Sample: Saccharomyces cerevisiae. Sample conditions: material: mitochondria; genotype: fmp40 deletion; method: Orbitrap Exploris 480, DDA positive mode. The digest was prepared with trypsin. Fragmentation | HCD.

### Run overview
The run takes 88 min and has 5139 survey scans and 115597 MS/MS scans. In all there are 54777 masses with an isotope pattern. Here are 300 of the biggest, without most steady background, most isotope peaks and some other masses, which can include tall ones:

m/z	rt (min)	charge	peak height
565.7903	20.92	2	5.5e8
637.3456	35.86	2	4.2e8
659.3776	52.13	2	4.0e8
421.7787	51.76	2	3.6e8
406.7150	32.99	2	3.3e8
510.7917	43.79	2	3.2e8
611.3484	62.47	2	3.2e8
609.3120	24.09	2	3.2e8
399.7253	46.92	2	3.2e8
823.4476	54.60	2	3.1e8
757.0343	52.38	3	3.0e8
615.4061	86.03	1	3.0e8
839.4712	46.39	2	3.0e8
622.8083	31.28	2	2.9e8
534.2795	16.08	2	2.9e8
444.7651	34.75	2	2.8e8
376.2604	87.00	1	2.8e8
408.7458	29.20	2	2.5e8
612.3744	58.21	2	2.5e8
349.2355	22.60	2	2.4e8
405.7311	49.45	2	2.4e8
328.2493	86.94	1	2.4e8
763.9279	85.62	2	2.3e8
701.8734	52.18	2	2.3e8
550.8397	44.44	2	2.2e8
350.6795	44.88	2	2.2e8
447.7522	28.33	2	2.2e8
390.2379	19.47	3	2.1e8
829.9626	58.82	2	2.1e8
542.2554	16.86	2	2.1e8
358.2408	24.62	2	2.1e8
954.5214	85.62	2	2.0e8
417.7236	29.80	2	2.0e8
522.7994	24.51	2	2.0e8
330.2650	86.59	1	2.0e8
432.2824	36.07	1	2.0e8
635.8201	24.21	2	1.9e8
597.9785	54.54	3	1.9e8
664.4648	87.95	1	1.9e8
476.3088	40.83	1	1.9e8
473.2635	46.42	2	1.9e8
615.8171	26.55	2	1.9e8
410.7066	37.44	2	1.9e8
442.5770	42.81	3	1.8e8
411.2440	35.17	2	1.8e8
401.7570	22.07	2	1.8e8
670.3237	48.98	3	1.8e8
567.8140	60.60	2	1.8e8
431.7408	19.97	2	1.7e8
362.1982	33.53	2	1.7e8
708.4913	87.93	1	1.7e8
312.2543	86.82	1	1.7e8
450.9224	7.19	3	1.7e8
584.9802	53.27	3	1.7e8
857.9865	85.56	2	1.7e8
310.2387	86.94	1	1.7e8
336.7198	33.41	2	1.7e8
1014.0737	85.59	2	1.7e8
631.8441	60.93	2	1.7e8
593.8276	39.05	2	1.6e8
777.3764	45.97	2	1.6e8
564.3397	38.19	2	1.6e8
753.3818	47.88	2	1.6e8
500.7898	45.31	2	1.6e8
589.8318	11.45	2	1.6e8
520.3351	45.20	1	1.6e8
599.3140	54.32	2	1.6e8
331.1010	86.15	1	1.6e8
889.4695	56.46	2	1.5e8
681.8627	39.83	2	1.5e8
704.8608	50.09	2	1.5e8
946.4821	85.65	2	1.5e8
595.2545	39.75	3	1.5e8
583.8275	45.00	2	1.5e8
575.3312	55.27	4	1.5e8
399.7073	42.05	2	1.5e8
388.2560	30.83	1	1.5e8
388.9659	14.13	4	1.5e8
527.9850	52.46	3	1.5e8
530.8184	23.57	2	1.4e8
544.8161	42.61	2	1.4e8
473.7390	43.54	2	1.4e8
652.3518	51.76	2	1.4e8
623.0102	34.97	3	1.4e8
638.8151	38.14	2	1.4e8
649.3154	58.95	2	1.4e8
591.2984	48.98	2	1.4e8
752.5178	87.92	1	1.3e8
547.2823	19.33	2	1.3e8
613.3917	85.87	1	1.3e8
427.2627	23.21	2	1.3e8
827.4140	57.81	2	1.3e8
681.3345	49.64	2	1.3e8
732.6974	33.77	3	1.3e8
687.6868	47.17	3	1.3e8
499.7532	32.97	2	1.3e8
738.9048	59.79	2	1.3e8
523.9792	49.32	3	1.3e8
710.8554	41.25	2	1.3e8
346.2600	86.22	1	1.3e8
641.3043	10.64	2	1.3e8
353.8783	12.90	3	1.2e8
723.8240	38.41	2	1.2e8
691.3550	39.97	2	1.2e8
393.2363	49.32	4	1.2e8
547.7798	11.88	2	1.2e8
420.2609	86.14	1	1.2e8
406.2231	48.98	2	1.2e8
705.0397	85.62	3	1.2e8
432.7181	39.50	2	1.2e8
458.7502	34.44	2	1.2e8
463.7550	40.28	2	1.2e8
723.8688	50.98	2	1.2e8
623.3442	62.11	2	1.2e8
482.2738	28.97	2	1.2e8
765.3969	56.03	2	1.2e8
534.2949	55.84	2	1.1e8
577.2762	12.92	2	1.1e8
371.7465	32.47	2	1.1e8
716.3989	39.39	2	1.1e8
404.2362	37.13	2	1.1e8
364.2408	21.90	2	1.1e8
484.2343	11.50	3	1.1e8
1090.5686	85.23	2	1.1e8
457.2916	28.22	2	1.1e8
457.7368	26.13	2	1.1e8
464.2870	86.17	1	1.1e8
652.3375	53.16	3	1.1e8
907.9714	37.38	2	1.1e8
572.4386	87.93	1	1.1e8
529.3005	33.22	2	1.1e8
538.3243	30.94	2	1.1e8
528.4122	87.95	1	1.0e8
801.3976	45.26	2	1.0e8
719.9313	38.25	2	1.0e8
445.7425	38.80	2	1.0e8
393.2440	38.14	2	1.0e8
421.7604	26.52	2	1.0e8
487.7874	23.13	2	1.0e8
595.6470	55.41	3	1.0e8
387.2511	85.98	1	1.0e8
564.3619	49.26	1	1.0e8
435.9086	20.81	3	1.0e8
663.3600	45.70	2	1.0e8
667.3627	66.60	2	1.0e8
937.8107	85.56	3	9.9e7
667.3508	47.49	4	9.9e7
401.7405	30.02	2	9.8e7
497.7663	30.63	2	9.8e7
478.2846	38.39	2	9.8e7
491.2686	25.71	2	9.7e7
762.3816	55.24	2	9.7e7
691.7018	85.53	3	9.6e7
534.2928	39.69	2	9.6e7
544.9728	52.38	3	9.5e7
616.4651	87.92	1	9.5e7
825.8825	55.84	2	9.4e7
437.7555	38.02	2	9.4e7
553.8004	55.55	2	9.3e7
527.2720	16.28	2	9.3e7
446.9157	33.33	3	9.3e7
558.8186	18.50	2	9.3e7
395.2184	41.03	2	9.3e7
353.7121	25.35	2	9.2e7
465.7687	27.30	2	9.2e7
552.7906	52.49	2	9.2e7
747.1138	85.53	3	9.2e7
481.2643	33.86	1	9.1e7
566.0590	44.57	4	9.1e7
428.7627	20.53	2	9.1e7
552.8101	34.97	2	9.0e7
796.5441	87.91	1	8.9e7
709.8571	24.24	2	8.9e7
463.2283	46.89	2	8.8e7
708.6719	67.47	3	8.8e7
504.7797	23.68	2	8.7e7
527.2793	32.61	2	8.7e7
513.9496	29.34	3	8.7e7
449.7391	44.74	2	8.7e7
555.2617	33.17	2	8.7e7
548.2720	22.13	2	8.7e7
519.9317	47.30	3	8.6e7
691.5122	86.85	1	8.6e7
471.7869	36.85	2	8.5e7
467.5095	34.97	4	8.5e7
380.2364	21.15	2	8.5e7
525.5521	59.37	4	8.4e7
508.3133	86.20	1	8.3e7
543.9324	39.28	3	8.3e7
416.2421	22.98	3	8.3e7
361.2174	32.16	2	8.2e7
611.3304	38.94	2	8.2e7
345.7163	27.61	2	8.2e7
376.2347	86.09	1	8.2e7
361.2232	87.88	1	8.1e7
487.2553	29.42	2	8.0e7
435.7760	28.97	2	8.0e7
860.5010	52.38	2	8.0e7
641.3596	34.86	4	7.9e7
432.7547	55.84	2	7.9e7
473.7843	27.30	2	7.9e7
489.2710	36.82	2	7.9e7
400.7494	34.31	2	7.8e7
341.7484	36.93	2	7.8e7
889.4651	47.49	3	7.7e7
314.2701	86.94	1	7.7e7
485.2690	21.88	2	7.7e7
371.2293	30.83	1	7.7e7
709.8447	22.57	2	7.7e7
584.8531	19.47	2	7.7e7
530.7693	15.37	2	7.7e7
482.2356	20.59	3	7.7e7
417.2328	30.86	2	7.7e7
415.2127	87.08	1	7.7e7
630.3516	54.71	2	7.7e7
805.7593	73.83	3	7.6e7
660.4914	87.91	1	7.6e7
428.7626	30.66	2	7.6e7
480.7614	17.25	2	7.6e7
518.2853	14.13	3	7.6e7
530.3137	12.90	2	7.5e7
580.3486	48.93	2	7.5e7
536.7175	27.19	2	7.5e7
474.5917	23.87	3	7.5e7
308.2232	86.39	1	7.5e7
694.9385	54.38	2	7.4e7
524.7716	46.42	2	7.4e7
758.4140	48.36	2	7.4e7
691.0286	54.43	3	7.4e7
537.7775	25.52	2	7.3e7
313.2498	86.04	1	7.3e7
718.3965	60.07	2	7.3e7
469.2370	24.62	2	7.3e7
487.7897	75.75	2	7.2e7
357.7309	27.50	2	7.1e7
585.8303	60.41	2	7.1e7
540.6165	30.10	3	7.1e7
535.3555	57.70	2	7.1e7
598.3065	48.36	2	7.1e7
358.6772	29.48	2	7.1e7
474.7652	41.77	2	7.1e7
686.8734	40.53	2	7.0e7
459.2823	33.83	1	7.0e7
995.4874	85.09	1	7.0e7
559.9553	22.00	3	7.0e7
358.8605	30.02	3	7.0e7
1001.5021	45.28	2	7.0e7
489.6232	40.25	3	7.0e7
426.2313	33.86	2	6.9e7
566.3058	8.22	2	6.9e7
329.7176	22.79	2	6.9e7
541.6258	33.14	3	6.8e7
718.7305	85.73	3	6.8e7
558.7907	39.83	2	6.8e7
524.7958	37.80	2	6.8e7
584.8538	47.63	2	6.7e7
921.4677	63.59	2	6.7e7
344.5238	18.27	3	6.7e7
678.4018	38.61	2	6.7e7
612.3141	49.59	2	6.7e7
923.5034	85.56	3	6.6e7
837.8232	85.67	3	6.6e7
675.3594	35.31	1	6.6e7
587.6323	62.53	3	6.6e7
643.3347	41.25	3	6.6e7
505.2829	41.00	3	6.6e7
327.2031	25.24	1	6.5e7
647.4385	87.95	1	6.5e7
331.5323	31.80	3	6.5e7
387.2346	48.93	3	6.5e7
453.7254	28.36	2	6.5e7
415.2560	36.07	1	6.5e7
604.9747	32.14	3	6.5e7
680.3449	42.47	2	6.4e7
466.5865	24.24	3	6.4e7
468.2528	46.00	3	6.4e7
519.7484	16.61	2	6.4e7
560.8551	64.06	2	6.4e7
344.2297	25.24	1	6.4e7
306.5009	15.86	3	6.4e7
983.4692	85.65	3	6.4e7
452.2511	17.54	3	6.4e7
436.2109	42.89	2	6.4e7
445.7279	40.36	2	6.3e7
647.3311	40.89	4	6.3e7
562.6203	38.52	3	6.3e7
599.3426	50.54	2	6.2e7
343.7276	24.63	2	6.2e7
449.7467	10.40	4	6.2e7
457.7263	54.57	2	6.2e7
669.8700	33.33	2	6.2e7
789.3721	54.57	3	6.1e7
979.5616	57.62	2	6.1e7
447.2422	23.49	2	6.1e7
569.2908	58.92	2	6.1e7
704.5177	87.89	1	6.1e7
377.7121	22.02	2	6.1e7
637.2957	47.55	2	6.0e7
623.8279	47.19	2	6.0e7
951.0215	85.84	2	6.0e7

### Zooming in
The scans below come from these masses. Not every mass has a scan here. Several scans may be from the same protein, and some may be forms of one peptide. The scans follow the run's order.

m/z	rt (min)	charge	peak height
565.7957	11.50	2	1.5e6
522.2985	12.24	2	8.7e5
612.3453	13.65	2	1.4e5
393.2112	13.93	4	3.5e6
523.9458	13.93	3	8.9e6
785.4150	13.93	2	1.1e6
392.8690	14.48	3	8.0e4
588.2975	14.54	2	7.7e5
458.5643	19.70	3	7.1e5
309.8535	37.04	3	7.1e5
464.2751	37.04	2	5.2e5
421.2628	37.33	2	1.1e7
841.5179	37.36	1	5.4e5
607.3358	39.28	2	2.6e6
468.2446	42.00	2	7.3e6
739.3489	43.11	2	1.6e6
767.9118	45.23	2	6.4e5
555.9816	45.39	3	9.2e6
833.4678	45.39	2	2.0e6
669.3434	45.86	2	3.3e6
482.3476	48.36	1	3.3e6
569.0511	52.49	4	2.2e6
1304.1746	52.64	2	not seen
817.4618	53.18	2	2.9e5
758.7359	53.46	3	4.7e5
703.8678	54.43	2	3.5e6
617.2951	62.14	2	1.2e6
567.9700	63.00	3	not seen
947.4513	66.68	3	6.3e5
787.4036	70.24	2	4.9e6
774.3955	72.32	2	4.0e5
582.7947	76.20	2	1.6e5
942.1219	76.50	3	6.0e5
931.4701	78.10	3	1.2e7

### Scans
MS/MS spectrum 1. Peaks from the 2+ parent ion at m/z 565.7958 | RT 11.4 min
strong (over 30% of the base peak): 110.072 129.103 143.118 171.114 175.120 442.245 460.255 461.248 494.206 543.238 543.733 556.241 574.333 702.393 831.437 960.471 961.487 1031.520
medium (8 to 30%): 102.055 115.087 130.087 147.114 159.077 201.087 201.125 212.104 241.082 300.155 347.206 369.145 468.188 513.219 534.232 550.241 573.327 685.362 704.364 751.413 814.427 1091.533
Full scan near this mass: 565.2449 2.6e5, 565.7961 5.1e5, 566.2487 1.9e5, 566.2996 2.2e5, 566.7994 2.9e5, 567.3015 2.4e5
Candidate peptides: {"VAEEQLNATR": "confident, 99%"}
Fragment annotation:
mz,ion
102.055,immonium E
143.118,a2
171.114,b2
175.120,y1
201.087,int(AE)
300.155,b3
347.206,y3
461.248,y4
574.333,y5
685.362,y6-NH3
702.393,y6
831.437,y7
960.471,y8
1031.520,y9

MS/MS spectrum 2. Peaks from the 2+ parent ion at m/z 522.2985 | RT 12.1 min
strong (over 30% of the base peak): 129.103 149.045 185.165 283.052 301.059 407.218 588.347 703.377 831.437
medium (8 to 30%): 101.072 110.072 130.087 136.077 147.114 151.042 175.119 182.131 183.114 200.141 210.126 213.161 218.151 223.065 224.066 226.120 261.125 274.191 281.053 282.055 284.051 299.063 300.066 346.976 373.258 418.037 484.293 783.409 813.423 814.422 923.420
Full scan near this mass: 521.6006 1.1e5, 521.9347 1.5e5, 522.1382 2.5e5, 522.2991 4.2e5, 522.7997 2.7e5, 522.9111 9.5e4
Candidate peptides: {"LVQN(+0.98)SQVVR": "confident, 99%"}
Fragment annotation:
mz,ion
101.072,immonium Q
175.119,y1
185.165,a2
213.161,b2
274.191,y2
373.258,y3
407.218,y7-H2O++
484.293,y4-NH3
588.347,y5
703.377,y6
813.423,y7-H2O
831.437,y7

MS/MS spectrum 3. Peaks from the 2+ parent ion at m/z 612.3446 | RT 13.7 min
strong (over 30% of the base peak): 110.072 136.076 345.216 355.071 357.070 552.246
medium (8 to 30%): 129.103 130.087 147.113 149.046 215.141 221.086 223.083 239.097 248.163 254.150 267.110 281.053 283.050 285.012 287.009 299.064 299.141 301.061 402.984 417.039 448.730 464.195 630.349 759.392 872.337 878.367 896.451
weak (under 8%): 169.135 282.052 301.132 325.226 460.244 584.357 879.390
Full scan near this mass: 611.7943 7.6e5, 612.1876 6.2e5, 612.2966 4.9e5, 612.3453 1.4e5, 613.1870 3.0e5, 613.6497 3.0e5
Candidate peptides: {"EILEEGLHKR": "tentative, 60%"}
Fragment annotation:
mz,ion
110.072,immonium H
215.141,a2

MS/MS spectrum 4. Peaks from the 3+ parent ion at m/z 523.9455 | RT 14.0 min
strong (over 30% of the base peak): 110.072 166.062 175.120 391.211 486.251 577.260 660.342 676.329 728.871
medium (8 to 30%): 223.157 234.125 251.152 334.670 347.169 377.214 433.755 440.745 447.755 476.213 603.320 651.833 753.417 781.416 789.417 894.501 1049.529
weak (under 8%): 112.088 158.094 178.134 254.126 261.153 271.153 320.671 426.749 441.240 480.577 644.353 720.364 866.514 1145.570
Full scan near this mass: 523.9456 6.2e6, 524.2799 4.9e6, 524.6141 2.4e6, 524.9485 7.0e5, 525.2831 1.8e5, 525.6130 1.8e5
Candidate peptides: {"IHNRPYLVTEGDR": "confident, 99%"}
Fragment annotation:
mz,ion
110.072,immonium H
112.088,immonium R-NH3
158.094,y1-NH3
175.120,y1
223.157,a2
251.152,b2
261.153,b4++
271.153,int(NR)
347.169,y3
391.211,b6++
447.755,b7++
476.213,y4
486.251,y12+++
577.260,y5
603.320,y10++
651.833,y11-NH3++
660.342,y11++
676.329,y6
720.364,y12-NH3++
728.871,y12++
753.417,a6
781.416,b6
789.417,y7
894.501,b7
1049.529,y9

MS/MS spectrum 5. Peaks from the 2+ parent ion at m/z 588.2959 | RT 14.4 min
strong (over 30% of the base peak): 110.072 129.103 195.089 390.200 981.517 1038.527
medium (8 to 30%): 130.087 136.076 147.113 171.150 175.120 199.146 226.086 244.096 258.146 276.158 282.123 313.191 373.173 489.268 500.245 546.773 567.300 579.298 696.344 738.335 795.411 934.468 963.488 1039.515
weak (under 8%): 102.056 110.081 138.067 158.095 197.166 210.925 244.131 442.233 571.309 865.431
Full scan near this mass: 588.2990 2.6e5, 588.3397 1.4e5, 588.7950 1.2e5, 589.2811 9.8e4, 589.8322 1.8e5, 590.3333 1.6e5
Candidate peptides: {"HGSVVETGSFR": "confident, 99%"}
Fragment annotation:
mz,ion
102.056,immonium E
110.072,immonium H
158.095,y1-NH3
171.150,int(VV-CO)
175.120,y1
195.089,b2
199.146,int(VV)
244.131,int(GSV)
282.123,b3
567.300,y5
579.298,parent-H2O++
696.344,y6
795.411,y7
963.488,y9-H2O
981.517,y9
1038.527,y10

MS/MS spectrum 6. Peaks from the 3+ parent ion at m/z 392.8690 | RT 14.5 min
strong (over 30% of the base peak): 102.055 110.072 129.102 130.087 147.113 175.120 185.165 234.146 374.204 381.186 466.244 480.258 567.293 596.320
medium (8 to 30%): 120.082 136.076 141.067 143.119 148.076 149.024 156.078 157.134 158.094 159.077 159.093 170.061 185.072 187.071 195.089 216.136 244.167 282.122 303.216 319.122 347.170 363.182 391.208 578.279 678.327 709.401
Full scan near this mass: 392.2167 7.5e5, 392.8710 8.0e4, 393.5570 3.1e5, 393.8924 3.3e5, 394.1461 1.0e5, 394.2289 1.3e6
Candidate peptides: {"HGSVVETGSFR at M+1": "confident, 99%"}
Fragment annotation:
mz,ion
102.055,immonium E
110.072,immonium H
120.082,immonium F
158.094,y1-NH3
175.120,y1
195.089,b2
282.122,b3
363.182,b4-H2O
391.208,y3-H2O
466.244,y4
480.258,b5
567.293,y5
678.327,y6-H2O

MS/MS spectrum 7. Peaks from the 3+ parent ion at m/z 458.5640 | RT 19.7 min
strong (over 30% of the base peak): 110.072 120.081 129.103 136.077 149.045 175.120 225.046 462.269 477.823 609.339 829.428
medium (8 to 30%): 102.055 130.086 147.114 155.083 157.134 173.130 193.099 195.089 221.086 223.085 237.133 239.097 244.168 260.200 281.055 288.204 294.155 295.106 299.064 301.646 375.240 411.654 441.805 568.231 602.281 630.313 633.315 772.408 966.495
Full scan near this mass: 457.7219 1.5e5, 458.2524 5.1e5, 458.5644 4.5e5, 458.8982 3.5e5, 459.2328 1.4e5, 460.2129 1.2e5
Candidate peptides: {"NGHVHGYFSSLR": "confident, 99%"}
Fragment annotation:
mz,ion
110.072,immonium H
120.081,immonium F
136.077,immonium Y
175.120,y1
195.089,int(GH)
288.204,y2
301.646,b6++
375.240,y3
462.269,y4
602.281,b6
609.339,y5
630.313,y11++
772.408,y6
829.428,y7
966.495,y8

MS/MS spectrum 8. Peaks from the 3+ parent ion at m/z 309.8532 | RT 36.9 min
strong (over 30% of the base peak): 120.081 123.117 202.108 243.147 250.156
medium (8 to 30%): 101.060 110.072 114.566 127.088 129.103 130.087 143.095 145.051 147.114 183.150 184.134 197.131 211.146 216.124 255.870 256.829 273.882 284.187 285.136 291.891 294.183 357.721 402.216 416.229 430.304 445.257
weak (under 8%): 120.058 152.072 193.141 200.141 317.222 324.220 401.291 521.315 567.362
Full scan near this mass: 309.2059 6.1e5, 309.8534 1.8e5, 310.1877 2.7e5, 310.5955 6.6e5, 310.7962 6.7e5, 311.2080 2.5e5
Candidate peptides: {"NVFHIGLK": "confident, 99%"}
Fragment annotation:
mz,ion
110.072,immonium H
120.081,immonium F
129.103,y1-H2O
130.087,y1-NH3
147.114,y1
284.187,y5++
317.222,y3
357.721,y6++
430.304,y4
567.362,y5

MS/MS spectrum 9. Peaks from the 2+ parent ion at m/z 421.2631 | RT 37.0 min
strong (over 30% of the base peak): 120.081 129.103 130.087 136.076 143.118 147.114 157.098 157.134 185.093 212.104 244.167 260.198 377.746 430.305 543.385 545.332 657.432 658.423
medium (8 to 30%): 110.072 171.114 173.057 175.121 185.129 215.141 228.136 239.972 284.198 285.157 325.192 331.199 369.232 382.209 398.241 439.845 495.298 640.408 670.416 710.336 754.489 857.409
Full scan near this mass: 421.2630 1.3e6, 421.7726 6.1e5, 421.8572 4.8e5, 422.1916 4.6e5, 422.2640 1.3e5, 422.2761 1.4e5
Candidate peptides: {"SPNLGILK": "confident, 99%"}
Fragment annotation:
mz,ion
129.103,y1-H2O
130.087,y1-NH3
147.114,y1
157.098,a2
185.093,b2
260.198,y2
284.198,int(LGI)
285.157,int(NLG)
325.192,int(PNL)
369.232,y7-NH3++
377.746,y7++
382.209,int(PNLG)
398.241,int(NLGI)
430.305,y4
495.298,int(PNLGI)
543.385,y5
640.408,y6-NH3
657.432,y6
754.489,y7

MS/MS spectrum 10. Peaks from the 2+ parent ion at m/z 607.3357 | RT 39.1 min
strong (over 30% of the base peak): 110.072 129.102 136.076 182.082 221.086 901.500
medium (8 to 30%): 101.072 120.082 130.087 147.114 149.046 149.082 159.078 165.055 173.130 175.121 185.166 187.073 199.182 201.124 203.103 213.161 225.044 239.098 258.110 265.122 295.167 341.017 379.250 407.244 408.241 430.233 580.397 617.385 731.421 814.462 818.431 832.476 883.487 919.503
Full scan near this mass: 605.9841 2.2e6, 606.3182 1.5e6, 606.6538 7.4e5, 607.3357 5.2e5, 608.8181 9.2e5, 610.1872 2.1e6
Candidate peptides: {"LVGHPINTSLY": "confident, 99%"}
Fragment annotation:
mz,ion
110.072,immonium H
136.076,immonium Y
173.130,int(SL-CO)
182.082,y1
185.166,a2
201.124,int(SL)
213.161,b2
295.167,y2
379.250,a4
407.244,b4
617.385,b6
731.421,b7
814.462,b8-H2O
832.476,b8
901.500,b9-H2O
919.503,b9

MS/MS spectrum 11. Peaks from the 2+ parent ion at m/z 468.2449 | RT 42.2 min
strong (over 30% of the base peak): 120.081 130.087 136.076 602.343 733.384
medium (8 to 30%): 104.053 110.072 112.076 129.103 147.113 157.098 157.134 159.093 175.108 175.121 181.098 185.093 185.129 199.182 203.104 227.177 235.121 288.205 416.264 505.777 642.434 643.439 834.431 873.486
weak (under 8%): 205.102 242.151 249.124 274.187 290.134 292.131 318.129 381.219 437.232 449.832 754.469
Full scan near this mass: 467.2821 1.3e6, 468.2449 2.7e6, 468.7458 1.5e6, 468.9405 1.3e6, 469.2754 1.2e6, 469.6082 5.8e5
Candidate peptides: {"TTMWQIR": "confident, 99%"}
Fragment annotation:
mz,ion
104.053,immonium M
159.093,immonium W
175.108,a2
175.121,y1
185.093,b2-H2O
203.104,b2
242.151,int(QI)
288.205,y2
290.134,int(MW-CO)
318.129,int(MW)
416.264,y3
602.343,y4
733.384,y5
834.431,y6

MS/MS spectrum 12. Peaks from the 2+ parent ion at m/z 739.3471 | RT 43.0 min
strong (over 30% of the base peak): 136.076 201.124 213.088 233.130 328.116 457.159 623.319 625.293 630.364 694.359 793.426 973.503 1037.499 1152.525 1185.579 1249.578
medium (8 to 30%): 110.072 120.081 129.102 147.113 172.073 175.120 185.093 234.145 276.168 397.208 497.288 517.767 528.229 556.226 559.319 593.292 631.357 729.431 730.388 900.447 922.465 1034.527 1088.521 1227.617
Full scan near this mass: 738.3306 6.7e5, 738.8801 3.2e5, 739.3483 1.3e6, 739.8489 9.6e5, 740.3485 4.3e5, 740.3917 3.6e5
Candidate peptides: {"DIPDDEVASM(+15.99)LTR": "confident, 99%"}
Fragment annotation:
mz,ion
175.120,y1
185.093,int(PD-CO)
201.124,a2
213.088,int(PD)
276.168,y2
328.116,int(PDD)
457.159,int(PDDE)
528.229,a5
556.226,b5
559.319,y5-CH4SO
593.292,y11-CH4SO++
623.319,y5
625.293,y11++
630.364,y6-CH4SO
694.359,y6
729.431,y7-CH4SO
793.426,y7
922.465,y8
973.503,y9-CH4SO
1037.499,y9
1088.521,y10-CH4SO
1152.525,y10
1185.579,y11-CH4SO
1249.578,y11

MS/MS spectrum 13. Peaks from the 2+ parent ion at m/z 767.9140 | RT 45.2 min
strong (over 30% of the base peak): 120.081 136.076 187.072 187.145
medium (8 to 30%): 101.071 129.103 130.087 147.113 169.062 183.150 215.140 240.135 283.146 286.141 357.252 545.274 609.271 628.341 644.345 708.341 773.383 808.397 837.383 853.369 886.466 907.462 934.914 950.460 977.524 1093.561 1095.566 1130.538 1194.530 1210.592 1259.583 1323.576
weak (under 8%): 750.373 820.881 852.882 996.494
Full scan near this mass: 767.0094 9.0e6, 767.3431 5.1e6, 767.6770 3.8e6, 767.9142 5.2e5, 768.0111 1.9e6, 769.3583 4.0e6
Candidate peptides: {"LSLQSVVMGSEEKK": "fairly confident, 90%"}
Fragment annotation:
mz,ion
101.071,immonium Q
129.103,y1-H2O
130.087,y1-NH3
147.113,y1
808.397,y7
907.462,y8
1093.561,y10

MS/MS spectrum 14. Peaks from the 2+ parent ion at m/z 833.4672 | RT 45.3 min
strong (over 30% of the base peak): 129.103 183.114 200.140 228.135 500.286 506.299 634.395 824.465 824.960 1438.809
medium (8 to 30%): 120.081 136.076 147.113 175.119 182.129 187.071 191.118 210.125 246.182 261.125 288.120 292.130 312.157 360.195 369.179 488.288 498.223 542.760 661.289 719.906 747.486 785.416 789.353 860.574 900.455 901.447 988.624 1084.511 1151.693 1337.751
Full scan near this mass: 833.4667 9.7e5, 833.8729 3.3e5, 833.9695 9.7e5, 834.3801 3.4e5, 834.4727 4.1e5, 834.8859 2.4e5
Candidate peptides: {"QVTGEYQLLKPYVK": "confident, 99%"}
Fragment annotation:
mz,ion
129.103,y1-H2O
136.076,immonium Y
147.113,y1
187.071,int(GE)
200.140,a2
210.125,b2-H2O
228.135,b2
246.182,y2
261.125,int(PY)
288.120,int(TGE)
292.130,int(YQ)
312.157,b3-NH3
360.195,int(PYV)
369.179,b4-NH3
488.288,y4-H2O
498.223,b5-NH3
506.299,y4
634.395,y5
661.289,b6-NH3
719.906,y12++
747.486,y6
789.353,b7-NH3
824.465,parent-H2O++
824.960,parent-NH3++
860.574,y7
901.447,b8-H2O
988.624,y8
1151.693,y9
1337.751,y11
1438.809,y12

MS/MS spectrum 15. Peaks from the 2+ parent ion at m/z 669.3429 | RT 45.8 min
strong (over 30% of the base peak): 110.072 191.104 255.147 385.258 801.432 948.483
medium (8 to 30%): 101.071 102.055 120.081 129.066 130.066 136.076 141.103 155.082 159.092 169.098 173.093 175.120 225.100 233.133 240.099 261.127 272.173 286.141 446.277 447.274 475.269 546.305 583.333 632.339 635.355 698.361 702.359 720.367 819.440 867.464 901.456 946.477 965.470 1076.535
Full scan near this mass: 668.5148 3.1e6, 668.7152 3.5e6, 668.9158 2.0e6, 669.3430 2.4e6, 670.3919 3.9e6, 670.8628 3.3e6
Candidate peptides: {"(-17.03)-QLIHASSVEQATA": "confident, 99%"}
Fragment annotation:
mz,ion
101.071,immonium Q
102.055,immonium E
110.072,immonium H
173.093,y2-H2O
191.104,y2
447.274,a4
475.269,b4
546.305,b5
702.359,b7-H2O
720.367,b7
801.432,b8-H2O
819.440,b8
948.483,b9
1076.535,b10

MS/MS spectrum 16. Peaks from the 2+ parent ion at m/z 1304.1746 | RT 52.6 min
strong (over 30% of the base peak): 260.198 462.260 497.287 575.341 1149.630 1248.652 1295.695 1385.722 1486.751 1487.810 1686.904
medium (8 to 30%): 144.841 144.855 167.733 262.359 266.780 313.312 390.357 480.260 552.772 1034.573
Candidate peptides: {"LSQNSYGAVTVTHVDTSTAVLSDLK at M+1": "fairly confident, 85%"}
Fragment annotation:
mz,ion
260.198,y2
462.260,y4
575.341,y5
1034.573,y10
1248.652,y12
1385.722,y13
1486.751,y14
1686.904,y16

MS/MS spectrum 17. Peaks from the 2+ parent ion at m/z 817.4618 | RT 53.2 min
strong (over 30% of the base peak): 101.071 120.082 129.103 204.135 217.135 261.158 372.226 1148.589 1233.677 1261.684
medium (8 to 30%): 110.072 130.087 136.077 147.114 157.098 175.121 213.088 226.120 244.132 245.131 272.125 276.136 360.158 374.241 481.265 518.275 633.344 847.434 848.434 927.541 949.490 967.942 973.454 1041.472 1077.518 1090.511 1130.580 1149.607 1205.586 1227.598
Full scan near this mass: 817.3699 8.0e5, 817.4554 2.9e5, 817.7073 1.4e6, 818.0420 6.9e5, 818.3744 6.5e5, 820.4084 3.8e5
Candidate peptides: no peptide assigned

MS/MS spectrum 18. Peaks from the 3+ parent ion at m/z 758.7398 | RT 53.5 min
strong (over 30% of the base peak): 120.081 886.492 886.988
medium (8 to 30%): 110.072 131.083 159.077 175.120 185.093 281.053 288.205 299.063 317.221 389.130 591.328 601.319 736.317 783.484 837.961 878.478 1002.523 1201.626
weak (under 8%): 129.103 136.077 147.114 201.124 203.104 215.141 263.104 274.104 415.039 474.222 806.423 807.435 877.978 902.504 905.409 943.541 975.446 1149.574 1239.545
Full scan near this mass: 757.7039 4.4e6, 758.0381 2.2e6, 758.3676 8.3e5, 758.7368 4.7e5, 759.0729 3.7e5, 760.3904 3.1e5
Candidate peptides: {"SADDLPPSSHIRPWSIPELR at M+1": "fairly confident, 85%"}
Fragment annotation:
mz,ion
110.072,immonium H
131.083,a2
159.077,b2
175.120,y1
274.104,b3
288.205,y2
389.130,b4
837.961,y14++
877.978,y15-NH3++
878.478,y15-NH3++ 13C
886.492,y15++
886.988,y15++ 13C

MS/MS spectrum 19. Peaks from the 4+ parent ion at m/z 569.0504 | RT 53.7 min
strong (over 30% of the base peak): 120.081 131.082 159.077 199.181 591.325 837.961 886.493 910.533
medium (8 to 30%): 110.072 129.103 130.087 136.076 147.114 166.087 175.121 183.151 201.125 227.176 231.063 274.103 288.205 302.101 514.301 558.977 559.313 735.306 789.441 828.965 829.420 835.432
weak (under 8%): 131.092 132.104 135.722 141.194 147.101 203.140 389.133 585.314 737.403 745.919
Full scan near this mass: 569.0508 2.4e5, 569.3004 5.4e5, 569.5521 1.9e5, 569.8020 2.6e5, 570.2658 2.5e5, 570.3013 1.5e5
Candidate peptides: {"SADDLPPSSHIRPWSIPELR": "confident, 99%"}
Fragment annotation:
mz,ion
110.072,immonium H
131.082,a2
159.077,b2
175.121,y1
201.125,int(SI)
231.063,int(DD)
274.103,b3
288.205,y2
302.101,int(ADD)
389.133,b4
514.301,y4
558.977,y14+++
559.313,y14+++ 13C
591.325,y15+++
737.403,y12-NH3++
745.919,y12++
789.441,y13++
828.965,y14-H2O++
837.961,y14++
886.493,y15++

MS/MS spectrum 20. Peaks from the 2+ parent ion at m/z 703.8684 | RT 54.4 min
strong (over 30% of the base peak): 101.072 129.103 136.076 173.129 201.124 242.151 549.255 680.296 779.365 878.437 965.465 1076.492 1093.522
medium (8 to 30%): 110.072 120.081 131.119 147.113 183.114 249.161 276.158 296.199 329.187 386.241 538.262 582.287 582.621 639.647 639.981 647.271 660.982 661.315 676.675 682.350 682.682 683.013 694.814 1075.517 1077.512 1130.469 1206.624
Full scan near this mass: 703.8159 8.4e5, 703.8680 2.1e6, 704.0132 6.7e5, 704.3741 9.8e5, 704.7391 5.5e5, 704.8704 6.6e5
Against scan 13, this peptide measures about 128.09 Da lighter. Shared peaks include that scan's y1. Moved by the same mass: scan 13's y7 to 680.296 (y6 here), y8 to 779.365 (y7 here), y10 to 965.465 (y9 here).
Candidate peptides: {"LSLQSVVMGSEEK": "confident, 99%"}
Fragment annotation:
mz,ion
101.072,immonium Q
129.103,y1-H2O
147.113,y1
173.129,a2
183.114,b2-H2O
201.124,b2
242.151,int(LQ)
276.158,y2
296.199,b3-H2O
329.187,int(SLQ)
538.262,y10-H2O++
549.255,y5
680.296,y6
779.365,y7
878.437,y8
965.465,y9
1075.517,y10-H2O
1076.492,y10-NH3
1093.522,y10

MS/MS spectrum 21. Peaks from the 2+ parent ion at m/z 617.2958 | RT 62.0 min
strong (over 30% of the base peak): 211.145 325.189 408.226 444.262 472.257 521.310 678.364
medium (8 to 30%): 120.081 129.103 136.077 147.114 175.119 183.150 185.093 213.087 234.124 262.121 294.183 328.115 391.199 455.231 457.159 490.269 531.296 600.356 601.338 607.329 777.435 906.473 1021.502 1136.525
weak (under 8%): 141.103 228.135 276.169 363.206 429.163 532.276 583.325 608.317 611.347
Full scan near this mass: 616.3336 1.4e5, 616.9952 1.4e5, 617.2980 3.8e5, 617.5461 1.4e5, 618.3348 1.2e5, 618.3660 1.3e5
Relative to scan 12, the neutral mass is about 244.10 Da lighter. Recurring here: scan 12's y1 and y2. Shifted by that mass: scan 12's y8 to 678.364 (y6 here).
Candidate peptides: {"PDDEVASMLTR": "confident, 99%"}
Fragment annotation:
mz,ion
175.119,y1
185.093,a2
213.087,b2
276.169,y2
328.115,b3
429.163,a4
457.159,b4
607.329,y5
678.364,y6
777.435,y7
906.473,y8
1021.502,y9
1136.525,y10

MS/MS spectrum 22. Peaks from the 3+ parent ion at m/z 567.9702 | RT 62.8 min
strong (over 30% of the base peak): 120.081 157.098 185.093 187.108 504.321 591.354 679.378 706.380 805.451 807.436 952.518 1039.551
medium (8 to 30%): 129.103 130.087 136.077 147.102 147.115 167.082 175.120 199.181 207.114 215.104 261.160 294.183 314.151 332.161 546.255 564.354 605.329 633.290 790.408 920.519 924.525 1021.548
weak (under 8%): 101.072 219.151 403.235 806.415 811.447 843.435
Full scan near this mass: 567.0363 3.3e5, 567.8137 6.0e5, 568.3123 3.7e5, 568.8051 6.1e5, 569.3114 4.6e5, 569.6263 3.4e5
Candidate peptides: {"KFLDTLANDYFLNK": "tentative, 60%"}
Fragment annotation:
mz,ion
120.081,immonium F
129.103,y1-H2O
130.087,y1-NH3
136.077,immonium Y
147.115,y1
261.160,y2
605.329,b5

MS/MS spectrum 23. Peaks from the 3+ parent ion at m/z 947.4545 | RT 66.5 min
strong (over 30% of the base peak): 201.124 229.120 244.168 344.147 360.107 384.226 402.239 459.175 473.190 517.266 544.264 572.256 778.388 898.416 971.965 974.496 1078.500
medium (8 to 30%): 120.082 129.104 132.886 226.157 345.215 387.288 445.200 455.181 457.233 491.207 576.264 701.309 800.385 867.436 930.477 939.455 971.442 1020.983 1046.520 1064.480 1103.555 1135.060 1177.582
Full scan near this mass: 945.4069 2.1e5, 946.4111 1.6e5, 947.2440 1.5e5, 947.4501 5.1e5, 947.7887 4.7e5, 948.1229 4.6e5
Candidate peptides: {"VEDDLLDVFNSSM(+15.99)EQKPVNFN(+0.98)GTPK": "confident, 98%"}
Fragment annotation:
mz,ion
120.082,immonium F
129.104,y1-H2O
201.124,a2
226.157,y2-H2O
229.120,b2
244.168,y2
344.147,b3
345.215,y3
360.107,int(EDD)
384.226,y4-H2O
402.239,y4
457.233,int(DDLL)
459.175,b4
473.190,int(EDDL)
517.266,y5
544.264,a5
572.256,b5
778.388,y7
800.385,b7
939.455,y17-CH4SO++
971.442,y17++
974.496,y9
1020.983,y18++
1046.520,b9
1078.500,y19++
1135.060,y20++

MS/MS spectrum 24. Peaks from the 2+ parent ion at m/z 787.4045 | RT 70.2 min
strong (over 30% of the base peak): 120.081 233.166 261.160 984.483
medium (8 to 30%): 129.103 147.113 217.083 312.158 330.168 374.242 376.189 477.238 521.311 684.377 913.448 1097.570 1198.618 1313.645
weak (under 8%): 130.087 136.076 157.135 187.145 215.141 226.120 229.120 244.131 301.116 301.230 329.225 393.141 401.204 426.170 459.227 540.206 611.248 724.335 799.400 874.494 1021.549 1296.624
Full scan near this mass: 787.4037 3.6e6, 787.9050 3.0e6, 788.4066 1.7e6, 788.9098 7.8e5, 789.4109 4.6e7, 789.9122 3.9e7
Candidate peptides: {"FLDTLANDYFLNK": "confident, 99%"}
Fragment annotation:
mz,ion
120.081,immonium F
129.103,y1-H2O
130.087,y1-NH3
136.076,immonium Y
147.113,y1
187.145,int(TL-CO)
215.141,int(TL)
217.083,int(DT)
229.120,int(LD)
233.166,a2
244.131,y2-NH3
261.160,b2
301.116,int(AND)
312.158,int(LDT-H2O)
330.168,int(LDT)
374.242,y3
376.189,b3
393.141,int(NDY)
401.204,int(DTLA)
426.170,int(DYF)
459.227,b4-H2O
477.238,b4
521.311,y4
684.377,y5
799.400,y6
913.448,y7
984.483,y8
1097.570,y9
1198.618,y10
1296.624,b11-NH3
1313.645,b11

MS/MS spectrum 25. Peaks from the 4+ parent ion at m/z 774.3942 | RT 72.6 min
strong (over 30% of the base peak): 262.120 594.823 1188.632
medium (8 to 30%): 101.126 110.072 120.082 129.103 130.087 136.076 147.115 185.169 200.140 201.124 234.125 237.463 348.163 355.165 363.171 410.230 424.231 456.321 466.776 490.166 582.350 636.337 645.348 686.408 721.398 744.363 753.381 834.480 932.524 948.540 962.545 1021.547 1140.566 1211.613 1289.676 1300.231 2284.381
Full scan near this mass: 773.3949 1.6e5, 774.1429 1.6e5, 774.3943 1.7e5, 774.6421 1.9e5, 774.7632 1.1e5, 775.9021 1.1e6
Candidate peptides: not identified

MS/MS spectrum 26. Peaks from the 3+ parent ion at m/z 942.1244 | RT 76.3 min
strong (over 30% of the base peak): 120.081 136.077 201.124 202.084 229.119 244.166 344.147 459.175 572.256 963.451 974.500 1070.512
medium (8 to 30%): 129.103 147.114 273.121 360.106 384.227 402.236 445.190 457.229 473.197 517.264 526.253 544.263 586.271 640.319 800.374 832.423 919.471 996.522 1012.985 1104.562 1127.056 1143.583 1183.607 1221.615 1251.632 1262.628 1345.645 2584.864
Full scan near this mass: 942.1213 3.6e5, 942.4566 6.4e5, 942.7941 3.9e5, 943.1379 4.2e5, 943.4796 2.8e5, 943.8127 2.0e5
Compared with scan 23, the neutral mass is about 15.99 Da lighter. The peaks in common include scan 23's b3, b4, b5, b7, y2, y4, y5 and y9. Moved by the same mass, divided by the ion's charge: that scan's y17++ to 963.451, y18++ to 1012.985, y19++ to 1070.512, y20++ to 1127.056.
Candidate peptides: {"VEDDLLDVFNSSMEQKPVNFN(+0.98)GTPK": "confident, 98%"}
Fragment annotation:
mz,ion
120.081,immonium F
129.103,y1-H2O
147.114,y1
201.124,a2
202.084,int(NS)
229.119,b2
244.166,y2
344.147,b3
360.106,int(EDD)
384.227,y4-H2O
402.236,y4
457.229,int(DDLL)
459.175,b4
517.264,y5
544.263,a5
572.256,b5
800.374,b7
963.451,y17++
974.500,y9
1012.985,y18++
1070.512,y19++
1127.056,y20++
1183.607,y21++

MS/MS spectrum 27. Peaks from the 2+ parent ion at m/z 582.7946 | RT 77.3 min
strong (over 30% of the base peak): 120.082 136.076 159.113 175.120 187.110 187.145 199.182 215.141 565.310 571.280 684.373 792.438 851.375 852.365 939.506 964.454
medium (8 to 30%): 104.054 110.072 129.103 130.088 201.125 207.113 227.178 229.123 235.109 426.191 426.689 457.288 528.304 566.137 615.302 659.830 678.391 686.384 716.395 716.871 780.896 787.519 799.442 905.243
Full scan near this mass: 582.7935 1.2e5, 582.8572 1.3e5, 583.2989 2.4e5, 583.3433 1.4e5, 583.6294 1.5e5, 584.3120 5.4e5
Candidate peptides: unassigned

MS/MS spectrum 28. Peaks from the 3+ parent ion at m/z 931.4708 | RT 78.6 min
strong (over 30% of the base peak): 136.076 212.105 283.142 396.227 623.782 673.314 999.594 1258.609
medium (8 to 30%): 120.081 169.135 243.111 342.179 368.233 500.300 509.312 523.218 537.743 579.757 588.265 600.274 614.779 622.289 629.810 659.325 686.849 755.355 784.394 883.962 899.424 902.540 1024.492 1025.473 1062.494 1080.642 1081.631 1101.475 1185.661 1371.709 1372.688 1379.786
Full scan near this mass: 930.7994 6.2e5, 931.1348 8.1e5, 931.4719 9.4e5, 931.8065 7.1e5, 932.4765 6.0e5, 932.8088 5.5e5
Candidate peptides: {"YPSNM(+15.99)SAHGLTAVYVADPPDVIAFLK": "fairly confident, 90%"}
Fragment annotation:
mz,ion
120.081,immonium F
136.076,immonium Y
243.111,b2-H2O
500.300,y9++
537.743,b10++
579.757,b11-NH3++
588.265,b11++
614.779,b12-H2O++
623.782,b12++
673.314,b13++
902.540,y8
999.594,y9
1185.661,y11
1258.609,b24-NH3++
Probable second peptide in the scan: QNVDTVFGYPGGAILPVYDAIHNSDK (3+), giving b3 342.179, y5 600.274, y7 784.394, y8 899.424, y9 1062.494

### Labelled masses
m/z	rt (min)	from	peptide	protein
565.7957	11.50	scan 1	VAEEQLNATR	MDL1
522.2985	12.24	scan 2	LVQN(+0.98)SQVVR	RSM28
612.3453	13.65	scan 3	EILEEGLHKR (uncertain)	AGX1, if the peptide is right
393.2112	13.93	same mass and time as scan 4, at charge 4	IHNRPYLVTEGDR	MRPL49
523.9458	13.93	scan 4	IHNRPYLVTEGDR	MRPL49
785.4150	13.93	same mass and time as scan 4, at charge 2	IHNRPYLVTEGDR	MRPL49
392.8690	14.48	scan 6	HGSVVETGSFR at M+1	MDL1
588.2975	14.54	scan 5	HGSVVETGSFR	MDL1
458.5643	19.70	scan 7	NGHVHGYFSSLR	AGX1
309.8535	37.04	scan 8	NVFHIGLK	MDL1
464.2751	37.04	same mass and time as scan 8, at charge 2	NVFHIGLK	MDL1
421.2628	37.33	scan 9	SPNLGILK	RSM28
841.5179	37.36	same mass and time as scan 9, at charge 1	SPNLGILK	RSM28
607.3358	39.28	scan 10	LVGHPINTSLY	MRPL49
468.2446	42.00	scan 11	TTMWQIR	MRPL4
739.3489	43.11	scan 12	DIPDDEVASM(+15.99)LTR	MRPL4
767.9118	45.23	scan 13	LSLQSVVMGSEEKK	RSM28
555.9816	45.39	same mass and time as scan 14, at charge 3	QVTGEYQLLKPYVK	RSM28
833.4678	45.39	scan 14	QVTGEYQLLKPYVK	RSM28
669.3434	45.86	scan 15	(-17.03)-QLIHASSVEQATA	MRPL4
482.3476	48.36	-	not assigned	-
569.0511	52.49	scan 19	SADDLPPSSHIRPWSIPELR	MRPL4
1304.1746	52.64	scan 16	LSQNSYGAVTVTHVDTSTAVLSDLK at M+1	AGX1
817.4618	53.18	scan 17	not assigned	-
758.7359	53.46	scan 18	SADDLPPSSHIRPWSIPELR at M+1	MRPL4
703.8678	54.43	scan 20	LSLQSVVMGSEEK	RSM28
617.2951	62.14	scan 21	PDDEVASMLTR	MRPL4
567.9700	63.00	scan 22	KFLDTLANDYFLNK (uncertain)	MRPL4, if the peptide is right
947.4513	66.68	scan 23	VEDDLLDVFNSSM(+15.99)EQKPVNFN(+0.98)GTPK	RSM28
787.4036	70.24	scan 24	FLDTLANDYFLNK	MRPL4
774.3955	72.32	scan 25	not assigned	-
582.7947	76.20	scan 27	not assigned	-
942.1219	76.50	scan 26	VEDDLLDVFNSSMEQKPVNFN(+0.98)GTPK	RSM28
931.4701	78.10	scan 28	YPSNM(+15.99)SAHGLTAVYVADPPDVIAFLK	AGX1

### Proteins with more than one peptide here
- Scans 1, 5, 6 and 8: 3 peptides of ATP-dependent permease MDL1, mitochondrial (MDL1, P33310). These scans cover residues 294-303, 324-331 and 648-658 of its 695 residues.
- Scans 2, 9, 13, 14, 20, 23 and 26: 6 peptides of Small ribosomal subunit protein mS46 (RSM28, Q03430). These scans cover residues 139-163, 243-250, 293-306 and 322-344 of its 361 residues.
- Scans 4 and 10: 2 peptides of Large ribosomal subunit protein bL21m (MRPL49, P40858). These scans cover residues 61-73 and 104-114 of its 161 residues.
- Scans 7, 16 and 28: 3 peptides of Alanine--glyoxylate aminotransferase 1 (AGX1, P43567). These scans cover residues 133-157, 228-239 and 309-334 of its 385 residues. Scan 3 may belong here too.
- Scans 11, 12, 15, 18, 19, 21 and 24: 6 peptides of Large ribosomal subunit protein uL29m (MRPL4, P36517). These scans cover residues 80-99, 147-153, 179-204 and 307-319 of its 319 residues. Scan 22 may belong here too.